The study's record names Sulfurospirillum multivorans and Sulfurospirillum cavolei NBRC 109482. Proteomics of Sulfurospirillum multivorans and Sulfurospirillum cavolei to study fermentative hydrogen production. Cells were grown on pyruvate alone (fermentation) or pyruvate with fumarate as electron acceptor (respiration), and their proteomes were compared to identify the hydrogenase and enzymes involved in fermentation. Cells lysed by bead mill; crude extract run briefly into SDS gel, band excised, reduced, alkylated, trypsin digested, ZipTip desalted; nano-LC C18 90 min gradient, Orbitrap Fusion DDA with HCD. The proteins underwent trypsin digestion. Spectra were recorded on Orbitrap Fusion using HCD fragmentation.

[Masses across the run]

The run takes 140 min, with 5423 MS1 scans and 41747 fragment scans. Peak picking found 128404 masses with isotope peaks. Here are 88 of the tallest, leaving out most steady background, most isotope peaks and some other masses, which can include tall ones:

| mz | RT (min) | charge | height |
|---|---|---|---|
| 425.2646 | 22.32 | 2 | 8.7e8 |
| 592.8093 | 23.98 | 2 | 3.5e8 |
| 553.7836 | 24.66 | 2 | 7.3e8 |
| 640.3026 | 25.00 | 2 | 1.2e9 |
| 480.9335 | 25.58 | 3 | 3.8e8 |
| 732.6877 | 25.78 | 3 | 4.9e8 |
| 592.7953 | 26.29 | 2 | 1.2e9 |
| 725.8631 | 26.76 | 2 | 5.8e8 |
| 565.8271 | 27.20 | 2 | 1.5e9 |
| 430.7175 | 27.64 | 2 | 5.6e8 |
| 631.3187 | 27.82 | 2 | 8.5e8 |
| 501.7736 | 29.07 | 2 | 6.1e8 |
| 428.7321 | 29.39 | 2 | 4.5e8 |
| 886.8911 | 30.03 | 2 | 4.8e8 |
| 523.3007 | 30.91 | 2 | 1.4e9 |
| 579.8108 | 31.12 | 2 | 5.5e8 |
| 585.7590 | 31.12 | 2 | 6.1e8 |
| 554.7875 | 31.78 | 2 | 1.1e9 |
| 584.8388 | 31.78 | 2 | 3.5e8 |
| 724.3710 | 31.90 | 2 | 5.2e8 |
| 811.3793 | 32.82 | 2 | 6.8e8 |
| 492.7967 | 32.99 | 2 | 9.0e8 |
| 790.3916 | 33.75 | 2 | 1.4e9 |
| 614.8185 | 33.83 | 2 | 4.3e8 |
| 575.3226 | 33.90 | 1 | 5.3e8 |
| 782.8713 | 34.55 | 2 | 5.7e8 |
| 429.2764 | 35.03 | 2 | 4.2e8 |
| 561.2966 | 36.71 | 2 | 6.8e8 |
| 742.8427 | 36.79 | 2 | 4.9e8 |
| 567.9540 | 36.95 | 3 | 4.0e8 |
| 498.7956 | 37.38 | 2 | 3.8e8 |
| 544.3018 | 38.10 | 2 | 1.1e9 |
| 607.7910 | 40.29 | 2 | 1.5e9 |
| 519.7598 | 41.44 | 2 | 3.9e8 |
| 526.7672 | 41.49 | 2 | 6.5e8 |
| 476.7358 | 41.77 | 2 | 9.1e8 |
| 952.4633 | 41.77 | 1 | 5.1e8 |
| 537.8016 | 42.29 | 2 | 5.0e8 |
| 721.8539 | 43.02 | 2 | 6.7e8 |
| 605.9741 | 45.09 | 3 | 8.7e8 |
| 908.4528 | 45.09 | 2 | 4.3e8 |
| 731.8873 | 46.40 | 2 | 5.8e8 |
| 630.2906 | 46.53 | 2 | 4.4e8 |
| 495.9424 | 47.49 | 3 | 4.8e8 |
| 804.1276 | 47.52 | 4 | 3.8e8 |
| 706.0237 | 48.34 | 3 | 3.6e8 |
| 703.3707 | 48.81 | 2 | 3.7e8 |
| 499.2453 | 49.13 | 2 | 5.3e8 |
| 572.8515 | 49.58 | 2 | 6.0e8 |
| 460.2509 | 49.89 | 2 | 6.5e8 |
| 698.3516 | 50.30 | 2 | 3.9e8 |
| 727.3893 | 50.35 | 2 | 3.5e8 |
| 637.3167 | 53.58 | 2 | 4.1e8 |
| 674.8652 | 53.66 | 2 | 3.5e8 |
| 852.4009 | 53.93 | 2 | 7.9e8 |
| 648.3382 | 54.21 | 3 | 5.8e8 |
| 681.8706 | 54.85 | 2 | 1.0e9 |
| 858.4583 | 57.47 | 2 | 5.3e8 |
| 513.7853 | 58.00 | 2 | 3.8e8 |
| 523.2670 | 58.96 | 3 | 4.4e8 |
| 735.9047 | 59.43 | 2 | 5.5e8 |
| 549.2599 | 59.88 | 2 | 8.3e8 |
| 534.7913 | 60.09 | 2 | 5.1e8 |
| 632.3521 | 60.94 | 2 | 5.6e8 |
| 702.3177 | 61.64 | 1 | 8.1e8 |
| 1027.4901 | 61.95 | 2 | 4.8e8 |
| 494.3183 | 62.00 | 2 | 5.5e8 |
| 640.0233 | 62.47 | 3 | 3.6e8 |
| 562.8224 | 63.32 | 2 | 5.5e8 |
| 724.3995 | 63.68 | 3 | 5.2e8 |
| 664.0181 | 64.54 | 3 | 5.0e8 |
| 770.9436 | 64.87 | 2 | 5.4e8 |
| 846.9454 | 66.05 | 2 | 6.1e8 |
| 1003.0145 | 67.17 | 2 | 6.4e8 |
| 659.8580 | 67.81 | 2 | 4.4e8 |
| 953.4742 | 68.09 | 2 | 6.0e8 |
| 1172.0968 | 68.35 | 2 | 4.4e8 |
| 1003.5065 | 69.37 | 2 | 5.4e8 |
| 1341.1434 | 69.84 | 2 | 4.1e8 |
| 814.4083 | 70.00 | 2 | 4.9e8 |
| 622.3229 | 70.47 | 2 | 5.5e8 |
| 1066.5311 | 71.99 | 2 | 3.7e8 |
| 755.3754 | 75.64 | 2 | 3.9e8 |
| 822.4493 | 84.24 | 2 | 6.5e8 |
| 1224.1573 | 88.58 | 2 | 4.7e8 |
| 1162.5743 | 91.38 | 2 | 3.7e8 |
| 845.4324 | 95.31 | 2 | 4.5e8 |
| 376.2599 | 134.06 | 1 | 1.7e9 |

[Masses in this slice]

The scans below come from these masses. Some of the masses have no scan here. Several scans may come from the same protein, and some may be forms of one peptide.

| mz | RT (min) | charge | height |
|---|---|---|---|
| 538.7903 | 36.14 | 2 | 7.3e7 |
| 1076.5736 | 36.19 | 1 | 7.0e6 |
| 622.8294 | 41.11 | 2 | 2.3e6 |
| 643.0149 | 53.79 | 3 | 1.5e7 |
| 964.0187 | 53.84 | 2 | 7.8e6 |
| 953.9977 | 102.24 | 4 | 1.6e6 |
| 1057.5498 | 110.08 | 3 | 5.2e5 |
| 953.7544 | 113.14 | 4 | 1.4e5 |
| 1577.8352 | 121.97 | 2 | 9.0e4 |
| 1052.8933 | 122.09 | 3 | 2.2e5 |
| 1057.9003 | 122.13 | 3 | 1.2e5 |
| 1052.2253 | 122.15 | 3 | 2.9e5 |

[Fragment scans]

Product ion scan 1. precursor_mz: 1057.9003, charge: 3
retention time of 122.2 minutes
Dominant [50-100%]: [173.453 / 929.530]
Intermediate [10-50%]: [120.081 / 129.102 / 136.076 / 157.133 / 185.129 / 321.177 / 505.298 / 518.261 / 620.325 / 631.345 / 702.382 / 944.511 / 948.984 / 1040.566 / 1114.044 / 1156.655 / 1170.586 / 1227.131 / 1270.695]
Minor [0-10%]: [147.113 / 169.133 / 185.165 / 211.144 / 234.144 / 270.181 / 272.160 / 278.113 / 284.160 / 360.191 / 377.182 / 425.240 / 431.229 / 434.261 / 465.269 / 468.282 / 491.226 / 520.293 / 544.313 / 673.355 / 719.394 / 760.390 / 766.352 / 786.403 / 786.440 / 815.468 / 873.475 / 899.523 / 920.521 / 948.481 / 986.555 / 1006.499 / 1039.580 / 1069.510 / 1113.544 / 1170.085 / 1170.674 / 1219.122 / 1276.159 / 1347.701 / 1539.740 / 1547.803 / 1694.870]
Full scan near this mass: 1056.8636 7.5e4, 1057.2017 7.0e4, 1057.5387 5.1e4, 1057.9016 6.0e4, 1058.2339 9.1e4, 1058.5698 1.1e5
Peak identities:
147.113,y1 +K
234.144,y2 +S
321.177,y3 +S
434.261,y4 +L
505.298,y5 +A
620.325,y6 +D
719.394,y7 +V
929.530,y9 +PL
465.269,y9++
1156.655,y11 +VQ
1270.695,y12 +N
1547.803,y15 +GGY
1694.870,y16 +F
185.129,b2 +AI
272.160,b3 +S
468.282,b5 +PV
631.345,b6 +Y
702.382,b7 +A
815.468,b8 +I
944.511,b9 +E
1170.674,b11 +LL
129.102,y1-H2O
1040.566,y10-NH3
520.293,y10-H2O++
1039.580,b10-H2O
157.133,a2
211.144,int. PL
278.113,int. YN
284.160,int. SPV
360.191,int. PVY
377.182,int. YNV
425.240,int. PLVD
431.229,int. PVYA
544.313,int. PVYAI
673.355,int. PVYAIE
120.081,Imm-F
136.076,Imm-Y
What it could be:
- AISPVYAIELLGTM[+15.9949]FGGYNVQPLVDALSSK picked at isotope +2 90%

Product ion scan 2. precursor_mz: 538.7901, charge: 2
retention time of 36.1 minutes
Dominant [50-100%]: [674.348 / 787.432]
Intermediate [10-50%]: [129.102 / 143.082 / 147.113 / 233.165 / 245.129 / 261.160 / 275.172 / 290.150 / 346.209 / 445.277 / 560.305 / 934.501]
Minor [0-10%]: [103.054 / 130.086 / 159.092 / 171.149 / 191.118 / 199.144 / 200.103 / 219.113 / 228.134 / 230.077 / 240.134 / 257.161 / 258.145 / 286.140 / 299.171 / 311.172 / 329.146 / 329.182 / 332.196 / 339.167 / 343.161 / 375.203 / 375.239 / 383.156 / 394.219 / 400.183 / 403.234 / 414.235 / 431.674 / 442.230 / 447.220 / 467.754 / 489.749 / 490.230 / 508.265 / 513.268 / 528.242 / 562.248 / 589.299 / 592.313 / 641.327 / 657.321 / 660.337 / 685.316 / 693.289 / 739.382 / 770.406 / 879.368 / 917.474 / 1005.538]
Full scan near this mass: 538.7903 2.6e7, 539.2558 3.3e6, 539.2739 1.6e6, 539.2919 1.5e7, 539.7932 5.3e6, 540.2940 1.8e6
Peak identities:
147.113,y1 +K
275.172,y2 +Q
346.209,y3 +A
445.277,y4 +V
560.305,y5 +D
674.348,y6 +N
787.432,y7 +L
394.219,y7++
934.501,y8 +F
467.754,y8++
1005.538,y9 +A
143.082,b2 +AA
290.150,b3 +F
403.234,b4 +L
129.102,y1-H2O
130.086,y1-NH3
257.161,y2-H2O
258.145,y2-NH3
329.182,y3-NH3
657.321,y6-NH3
770.406,y7-NH3
917.474,y8-NH3
375.239,a4
191.118,int. AF-CO
200.103,int. AQ
219.113,int. AF
228.134,int. LN
230.077,int. ND
233.165,int. FL-CO
261.160,int. FL
286.140,int. DVA
299.171,int. VAQ
329.146,int. NDV
332.196,int. AFL
343.161,int. LND
375.203,int. FLN
400.183,int. NDVA
442.230,int. LNDV
490.230,int. FLND
What it could be:
- AAFLNDVAQK 99%

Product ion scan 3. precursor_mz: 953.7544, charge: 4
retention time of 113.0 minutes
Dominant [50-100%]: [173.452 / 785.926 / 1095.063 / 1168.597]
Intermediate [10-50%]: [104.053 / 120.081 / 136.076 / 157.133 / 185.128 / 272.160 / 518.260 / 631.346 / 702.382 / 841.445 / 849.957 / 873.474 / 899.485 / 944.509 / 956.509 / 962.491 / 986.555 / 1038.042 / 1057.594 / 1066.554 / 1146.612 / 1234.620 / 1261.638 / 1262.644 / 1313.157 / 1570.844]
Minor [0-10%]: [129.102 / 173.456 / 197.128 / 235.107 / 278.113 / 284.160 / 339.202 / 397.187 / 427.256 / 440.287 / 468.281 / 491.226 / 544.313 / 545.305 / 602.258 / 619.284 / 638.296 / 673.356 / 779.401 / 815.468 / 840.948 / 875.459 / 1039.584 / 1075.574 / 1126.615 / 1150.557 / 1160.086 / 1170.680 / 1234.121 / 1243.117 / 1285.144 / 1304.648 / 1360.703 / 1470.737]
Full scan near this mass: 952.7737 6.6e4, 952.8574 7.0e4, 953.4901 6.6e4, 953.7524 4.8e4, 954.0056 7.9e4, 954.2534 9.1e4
Peak identities:
545.305,y5
875.459,y8 +SKD
962.491,y9 +S
1075.574,y10 +L
1146.612,y11 +A
1261.638,y12 +D
1360.703,y13 +V
1570.844,y15 +PL
785.926,y15++
849.957,y16++ +Q
899.485,y17++ +V
956.509,y18++ +N
1038.042,y19++ +Y
1066.554,y20++ +G
1095.063,y21++ +G
1168.597,y22++ +F
779.401,y22+++
185.128,b2 +AI
272.160,b3 +S
468.281,b5 +PV
631.346,b6 +Y
702.382,b7 +A
815.468,b8 +I
944.509,b9 +E
1057.594,b10 +L
1170.680,b11 +L
840.948,y16-H2O++
841.445,y16-NH3++
1160.086,y22-NH3++
1039.584,b10-H2O
157.133,a2
440.287,a5
197.128,int. PV
235.107,int. YA
278.113,int. YN
284.160,int. SPV
339.202,int. QPL
427.256,int. AIEL
544.313,int. PVYAI
673.356,int. PVYAIE
104.053,Imm-M
120.081,Imm-F
136.076,Imm-Y
1262.644,y12 isotope
What it could be:
- AISPVYAIELLGTM[+15.9949]FGGYNVQPLVDALSSKDEAVAR picked at isotope +1 90%

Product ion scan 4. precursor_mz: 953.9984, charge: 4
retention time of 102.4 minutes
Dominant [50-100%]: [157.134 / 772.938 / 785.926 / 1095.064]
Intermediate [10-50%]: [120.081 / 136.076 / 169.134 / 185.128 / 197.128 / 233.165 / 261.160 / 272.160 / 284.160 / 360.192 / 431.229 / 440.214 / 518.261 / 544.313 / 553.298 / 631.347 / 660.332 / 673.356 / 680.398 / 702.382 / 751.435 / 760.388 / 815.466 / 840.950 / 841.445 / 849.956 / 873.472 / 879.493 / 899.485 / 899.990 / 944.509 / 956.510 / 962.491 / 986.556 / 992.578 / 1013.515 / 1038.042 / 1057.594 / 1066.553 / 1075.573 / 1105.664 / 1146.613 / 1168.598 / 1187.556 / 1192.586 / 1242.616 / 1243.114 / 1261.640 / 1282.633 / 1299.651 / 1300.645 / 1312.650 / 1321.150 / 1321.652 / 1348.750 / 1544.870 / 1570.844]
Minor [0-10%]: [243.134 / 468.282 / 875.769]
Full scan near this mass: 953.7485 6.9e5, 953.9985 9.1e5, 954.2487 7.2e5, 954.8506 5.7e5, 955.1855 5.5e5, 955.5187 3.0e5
Peak identities:
660.332,y6
962.491,y9 +SSK
1075.573,y10 +L
1146.613,y11 +A
1261.640,y12 +D
1570.844,y15 +PLV
785.926,y15++
849.956,y16++ +Q
899.485,y17++ +V
956.510,y18++ +N
1038.042,y19++ +Y
1066.553,y20++ +G
1095.064,y21++ +G
1168.598,y22++ +F
1321.150,y25++ +GTM[+15.9949]
185.128,b2 +AI
272.160,b3 +S
468.282,b5 +PV
631.347,b6 +Y
702.382,b7 +A
815.466,b8 +I
944.509,b9 +E
1057.594,b10 +L
840.950,y16-H2O++
841.445,y16-NH3++
157.134,a2
169.134,int. PV-CO
197.128,int. PV
243.134,int. IE
284.160,int. SPV
360.192,int. PVY
431.229,int. PVYA
544.313,int. PVYAI
673.356,int. PVYAIE
120.081,Imm-F
136.076,Imm-Y
899.990,y17++ isotope
1321.652,y25++ isotope
What it could be:
- AISPVYAIELLGTM[+15.9949]FGGYNVQPLVDALSSKDEAVAR picked at isotope +2 99%

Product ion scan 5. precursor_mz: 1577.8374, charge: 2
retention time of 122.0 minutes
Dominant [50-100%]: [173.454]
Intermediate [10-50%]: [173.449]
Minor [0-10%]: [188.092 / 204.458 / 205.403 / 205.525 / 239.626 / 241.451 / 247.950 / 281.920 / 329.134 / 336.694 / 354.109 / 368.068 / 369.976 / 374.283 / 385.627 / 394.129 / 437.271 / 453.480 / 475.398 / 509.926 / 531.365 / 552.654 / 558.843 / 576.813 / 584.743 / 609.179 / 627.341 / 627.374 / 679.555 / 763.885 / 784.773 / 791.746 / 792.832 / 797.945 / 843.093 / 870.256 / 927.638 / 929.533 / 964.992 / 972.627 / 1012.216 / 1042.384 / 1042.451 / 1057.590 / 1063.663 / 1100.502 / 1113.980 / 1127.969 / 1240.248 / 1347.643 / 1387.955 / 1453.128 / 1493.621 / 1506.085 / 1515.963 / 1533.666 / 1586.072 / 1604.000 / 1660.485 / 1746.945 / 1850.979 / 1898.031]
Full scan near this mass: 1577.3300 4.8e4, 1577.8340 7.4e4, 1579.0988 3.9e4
Peak identities:
929.533,y9
1057.590,b10
What it could be:
- AISPVYAIELLGTMFGGYNVQPLVDALSSK picked at isotope +1 60%

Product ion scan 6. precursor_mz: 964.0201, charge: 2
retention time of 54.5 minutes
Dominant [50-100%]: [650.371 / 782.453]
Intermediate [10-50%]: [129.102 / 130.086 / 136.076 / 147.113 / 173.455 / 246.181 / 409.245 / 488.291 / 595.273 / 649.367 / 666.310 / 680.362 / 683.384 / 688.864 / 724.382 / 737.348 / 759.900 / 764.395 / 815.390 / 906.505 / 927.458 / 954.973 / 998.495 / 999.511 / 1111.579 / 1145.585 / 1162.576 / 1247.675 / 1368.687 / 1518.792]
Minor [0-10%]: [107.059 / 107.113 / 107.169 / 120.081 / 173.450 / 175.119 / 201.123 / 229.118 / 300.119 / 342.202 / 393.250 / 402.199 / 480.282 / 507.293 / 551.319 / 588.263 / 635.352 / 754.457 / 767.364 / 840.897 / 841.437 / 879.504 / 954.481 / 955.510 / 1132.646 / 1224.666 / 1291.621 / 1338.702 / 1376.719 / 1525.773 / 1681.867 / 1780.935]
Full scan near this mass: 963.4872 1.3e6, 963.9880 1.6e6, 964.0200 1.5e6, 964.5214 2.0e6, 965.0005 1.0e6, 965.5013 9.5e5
Peak identities:
147.113,y1 +K
246.181,y2 +V
409.245,y3 +Y
480.282,y4 +A
551.319,y5 +A
680.362,y6 +E
1145.585,y11
906.505,y17++
229.118,b2 +DL
342.202,b3 +L
683.384,b6 +ANR
782.453,b7 +V
879.504,b8 +P
1132.646,b11 +PGV
1247.675,b12 +D
1376.719,b13 +E
688.864,b13++
724.382,b14++ +A
1518.792,b15 +A
759.900,b15++
1681.867,b16 +Y
841.437,b16++
1780.935,b17 +V
129.102,y1-H2O
130.086,y1-NH3
201.123,a2
754.457,a7
955.510,prec-NH3++
595.273,int. PPGVDE
136.076,Imm-Y
What it could be:
- DLLANRVPPGVDEAAYVK 99%

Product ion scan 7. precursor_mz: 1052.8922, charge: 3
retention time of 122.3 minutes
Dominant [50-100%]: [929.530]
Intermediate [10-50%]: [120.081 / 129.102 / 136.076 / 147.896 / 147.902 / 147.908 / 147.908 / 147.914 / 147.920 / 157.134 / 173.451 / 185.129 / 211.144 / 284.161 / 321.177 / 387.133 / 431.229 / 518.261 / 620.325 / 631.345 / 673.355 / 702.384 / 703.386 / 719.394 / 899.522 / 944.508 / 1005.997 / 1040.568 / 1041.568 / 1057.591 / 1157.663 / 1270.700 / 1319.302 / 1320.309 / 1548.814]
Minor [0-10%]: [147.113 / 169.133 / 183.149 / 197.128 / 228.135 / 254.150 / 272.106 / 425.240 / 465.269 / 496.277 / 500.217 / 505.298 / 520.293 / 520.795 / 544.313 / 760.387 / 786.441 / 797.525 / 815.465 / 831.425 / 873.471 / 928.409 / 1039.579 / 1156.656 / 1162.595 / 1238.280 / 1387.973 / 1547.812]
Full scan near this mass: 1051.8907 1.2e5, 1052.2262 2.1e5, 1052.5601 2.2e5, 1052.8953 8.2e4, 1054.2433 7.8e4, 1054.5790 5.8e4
Peak identities:
147.113,y1 +K
321.177,y3 +SS
505.298,y5 +AL
620.325,y6 +D
719.394,y7 +V
929.530,y9 +PL
465.269,y9++
1156.656,y11 +VQ
1270.700,y12 +N
1547.812,y15 +GGY
185.129,b2 +AI
631.345,b6
702.384,b7 +A
815.465,b8 +I
944.508,b9 +E
1057.591,b10 +L
129.102,y1-H2O
1040.568,y10-NH3
520.293,y10-H2O++
254.150,b3-H2O
1039.579,b10-H2O
157.134,a2
169.133,int. PV-CO
183.149,int. PL-CO
197.128,int. PV
211.144,int. PL
228.135,int. VQ
284.161,int. SPV
425.240,int. PLVD
431.229,int. PVYA
496.277,int. PLVDA
544.313,int. PVYAI
673.355,int. PVYAIE
120.081,Imm-F
136.076,Imm-Y
520.795,y10-H2O++ isotope
703.386,b7 isotope
1041.568,y10-NH3 isotope
1157.663,y11 isotope
1548.814,y15 isotope
What it could be:
- AISPVYAIELLGTMFGGYNVQPLVDALSSK picked at isotope +3 99%

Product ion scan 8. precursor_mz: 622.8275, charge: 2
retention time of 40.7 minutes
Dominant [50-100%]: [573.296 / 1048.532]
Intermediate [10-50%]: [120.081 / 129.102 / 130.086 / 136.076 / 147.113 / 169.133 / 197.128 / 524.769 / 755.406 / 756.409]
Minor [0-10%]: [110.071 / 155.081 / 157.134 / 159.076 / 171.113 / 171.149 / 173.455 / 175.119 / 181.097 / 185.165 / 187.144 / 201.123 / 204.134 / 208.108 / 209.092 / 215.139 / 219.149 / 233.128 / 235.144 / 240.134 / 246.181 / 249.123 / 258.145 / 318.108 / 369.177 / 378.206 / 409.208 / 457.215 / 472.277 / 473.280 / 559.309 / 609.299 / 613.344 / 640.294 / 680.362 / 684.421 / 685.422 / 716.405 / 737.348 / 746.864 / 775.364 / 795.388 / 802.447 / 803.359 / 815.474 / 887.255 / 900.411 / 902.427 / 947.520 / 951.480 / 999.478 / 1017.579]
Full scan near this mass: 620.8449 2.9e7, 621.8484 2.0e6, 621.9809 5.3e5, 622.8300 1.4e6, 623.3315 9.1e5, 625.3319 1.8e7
Relative to scan 6, the neutral mass is about 682.39 Da lighter. Recurring here: that scan's y1, y2 and y6. Moved by the same mass: that scan's b16 to 999.478 (b10 here).
Peak identities:
147.113,y1 +K
246.181,y2 +V
680.362,y6
795.388,y7 +D
951.480,y9 +GV
1048.532,y10 +P
524.769,y10++
573.296,y11++ +P
197.128,b2 +VP
999.478,b10
129.102,y1-H2O
130.086,y1-NH3
169.133,a2
155.081,int. PG
369.177,int. PGVD
136.076,Imm-Y
What it could be:
- VPPGVDEAAYVK 99%

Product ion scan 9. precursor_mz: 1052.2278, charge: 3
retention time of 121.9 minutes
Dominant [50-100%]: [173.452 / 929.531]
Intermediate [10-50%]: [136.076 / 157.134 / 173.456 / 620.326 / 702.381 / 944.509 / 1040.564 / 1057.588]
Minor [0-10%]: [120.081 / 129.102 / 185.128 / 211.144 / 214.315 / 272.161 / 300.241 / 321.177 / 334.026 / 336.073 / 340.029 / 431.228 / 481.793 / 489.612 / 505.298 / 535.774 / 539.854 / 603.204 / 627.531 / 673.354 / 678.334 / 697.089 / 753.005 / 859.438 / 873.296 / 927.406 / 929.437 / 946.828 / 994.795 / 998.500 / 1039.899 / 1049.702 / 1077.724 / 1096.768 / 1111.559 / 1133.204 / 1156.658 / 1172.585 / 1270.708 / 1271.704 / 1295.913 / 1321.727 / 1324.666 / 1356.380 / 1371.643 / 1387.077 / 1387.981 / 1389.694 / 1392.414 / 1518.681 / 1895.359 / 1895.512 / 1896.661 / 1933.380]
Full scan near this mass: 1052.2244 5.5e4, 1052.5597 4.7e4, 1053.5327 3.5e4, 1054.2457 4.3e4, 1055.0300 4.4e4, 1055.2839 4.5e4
Peak identities:
321.177,y3 +SSK
505.298,y5 +AL
620.326,y6 +D
929.531,y9 +PLV
1156.658,y11 +VQ
1270.708,y12 +N
185.128,b2 +AI
272.161,b3 +S
702.381,b7
944.509,b9 +IE
1057.588,b10 +L
129.102,y1-H2O
1040.564,y10-NH3
157.134,a2
431.228,int. PVYA
673.354,int. PVYAIE
120.081,Imm-F
136.076,Imm-Y
1271.704,y12 isotope
What it could be:
- AISPVYAIELLGTMFGGYNVQPLVDALSSK picked at isotope +1 90%

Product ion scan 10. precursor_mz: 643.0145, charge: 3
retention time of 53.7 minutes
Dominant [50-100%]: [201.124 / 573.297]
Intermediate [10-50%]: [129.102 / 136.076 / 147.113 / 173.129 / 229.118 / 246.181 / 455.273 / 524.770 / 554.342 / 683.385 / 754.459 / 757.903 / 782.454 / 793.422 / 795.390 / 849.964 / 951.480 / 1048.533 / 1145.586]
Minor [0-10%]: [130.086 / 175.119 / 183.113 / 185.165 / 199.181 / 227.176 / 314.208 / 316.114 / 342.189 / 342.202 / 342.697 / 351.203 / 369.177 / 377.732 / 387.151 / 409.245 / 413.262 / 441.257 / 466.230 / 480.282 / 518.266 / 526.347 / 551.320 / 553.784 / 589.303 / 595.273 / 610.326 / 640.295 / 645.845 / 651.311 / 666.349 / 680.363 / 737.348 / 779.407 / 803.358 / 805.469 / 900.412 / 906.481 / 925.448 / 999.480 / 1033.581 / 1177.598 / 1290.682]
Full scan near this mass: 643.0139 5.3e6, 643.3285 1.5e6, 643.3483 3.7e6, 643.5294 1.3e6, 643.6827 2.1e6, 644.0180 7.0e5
Same neutral mass as scan 6, at another charge. Recurring here: scan 6's b7, y1, y2, y3, y4, y5, y6 and y11.
Peak identities:
147.113,y1 +K
246.181,y2 +V
409.245,y3 +Y
480.282,y4 +A
551.320,y5 +A
680.363,y6 +E
795.390,y7 +D
951.480,y9 +GV
1048.533,y10 +P
524.770,y10++
1145.586,y11 +P
573.297,y11++
757.903,y14++ +NRV
793.422,y15++ +A
849.964,y16++ +L
229.118,b2 +DL
342.202,b3 +L
683.385,b6 +ANR
782.454,b7 +V
1033.581,b10 +PPG
129.102,y1-H2O
130.086,y1-NH3
201.124,a2
314.208,a3
754.459,a7
199.181,int. LL-CO
227.176,int. LL
316.114,int. DEA
342.189,int. ANR
351.203,int. VPPG
369.177,int. PGVD
387.151,int. DEAA
441.257,int. ANRV
455.273,int. LANR
466.230,int. PPGVD
595.273,int. PPGVDE
136.076,Imm-Y
What it could be:
- DLLANRVPPGVDEAAYVK 99%

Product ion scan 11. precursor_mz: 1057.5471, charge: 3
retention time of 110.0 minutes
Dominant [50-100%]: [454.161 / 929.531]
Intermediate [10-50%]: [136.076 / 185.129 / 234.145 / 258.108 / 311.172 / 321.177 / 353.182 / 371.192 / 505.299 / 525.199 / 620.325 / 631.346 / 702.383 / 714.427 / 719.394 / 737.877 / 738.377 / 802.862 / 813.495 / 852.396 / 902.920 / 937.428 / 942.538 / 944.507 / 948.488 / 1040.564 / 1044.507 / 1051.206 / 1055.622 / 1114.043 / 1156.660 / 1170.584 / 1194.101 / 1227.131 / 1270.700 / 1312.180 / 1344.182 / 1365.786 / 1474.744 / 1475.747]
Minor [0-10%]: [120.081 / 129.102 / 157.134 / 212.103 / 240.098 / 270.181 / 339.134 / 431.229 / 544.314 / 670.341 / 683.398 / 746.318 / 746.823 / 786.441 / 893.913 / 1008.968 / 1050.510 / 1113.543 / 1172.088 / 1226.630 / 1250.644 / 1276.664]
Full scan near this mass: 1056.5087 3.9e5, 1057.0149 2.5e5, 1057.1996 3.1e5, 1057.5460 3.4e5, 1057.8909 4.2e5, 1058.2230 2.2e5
Peak identities:
234.145,y2 +SK
321.177,y3 +S
505.299,y5 +AL
620.325,y6 +D
719.394,y7 +V
929.531,y9 +PL
1156.660,y11 +VQ
1270.700,y12 +N
185.129,b2 +AI
631.346,b6
702.383,b7 +A
944.507,b9 +IE
129.102,y1-H2O
1040.564,y10-NH3
157.134,a2
431.229,int. PVYA
544.314,int. PVYAI
120.081,Imm-F
136.076,Imm-Y
What it could be:
- AISPVYAIELLGTM[+15.9949]FGGYNVQPLVDALSSK picked at isotope +1 50%
- AISPVYAIELLGTM[+15.9949]FGGYN[+0.9840]VQPLVDALSSK 40%
The extra dalton could be deamidation or an isotope peak.

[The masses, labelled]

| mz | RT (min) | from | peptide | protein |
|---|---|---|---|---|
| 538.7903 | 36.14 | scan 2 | AAFLNDVAQK | acnB |
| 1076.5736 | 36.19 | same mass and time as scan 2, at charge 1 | AAFLNDVAQK | acnB |
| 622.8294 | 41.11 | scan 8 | VPPGVDEAAYVK | acnB |
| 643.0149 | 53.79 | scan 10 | DLLANRVPPGVDEAAYVK | acnB |
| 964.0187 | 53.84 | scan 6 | DLLANRVPPGVDEAAYVK | acnB |
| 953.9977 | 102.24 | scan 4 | AISPVYAIELLGTM[+15.9949]FGGYNVQPLVDALSSKDEAVAR picked at isotope +2 | acnB |
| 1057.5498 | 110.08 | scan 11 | AISPVYAIELLGTM[+15.9949]FGGYNVQPLVDALSSK picked at isotope +1 (uncertain) | acnB |
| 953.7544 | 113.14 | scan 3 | AISPVYAIELLGTM[+15.9949]FGGYNVQPLVDALSSKDEAVAR picked at isotope +1 | acnB |
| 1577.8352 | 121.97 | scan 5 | AISPVYAIELLGTMFGGYNVQPLVDALSSK picked at isotope +1 (uncertain) | acnB, if the peptide is right |
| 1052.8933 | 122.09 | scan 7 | AISPVYAIELLGTMFGGYNVQPLVDALSSK picked at isotope +3 | acnB |
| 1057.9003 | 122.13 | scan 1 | AISPVYAIELLGTM[+15.9949]FGGYNVQPLVDALSSK picked at isotope +2 | acnB |
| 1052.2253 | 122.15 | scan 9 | AISPVYAIELLGTMFGGYNVQPLVDALSSK picked at isotope +1 | acnB |

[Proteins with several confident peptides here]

- Scans 1, 2, 3, 4, 6, 7, 8, 9, 10 and 11: 5 peptides of Aconitate hydratase B (acnB, A0AA86AM91). These scans cover residues 48-75 and 81-116 of its 852 residues. Scan 5 may belong here too.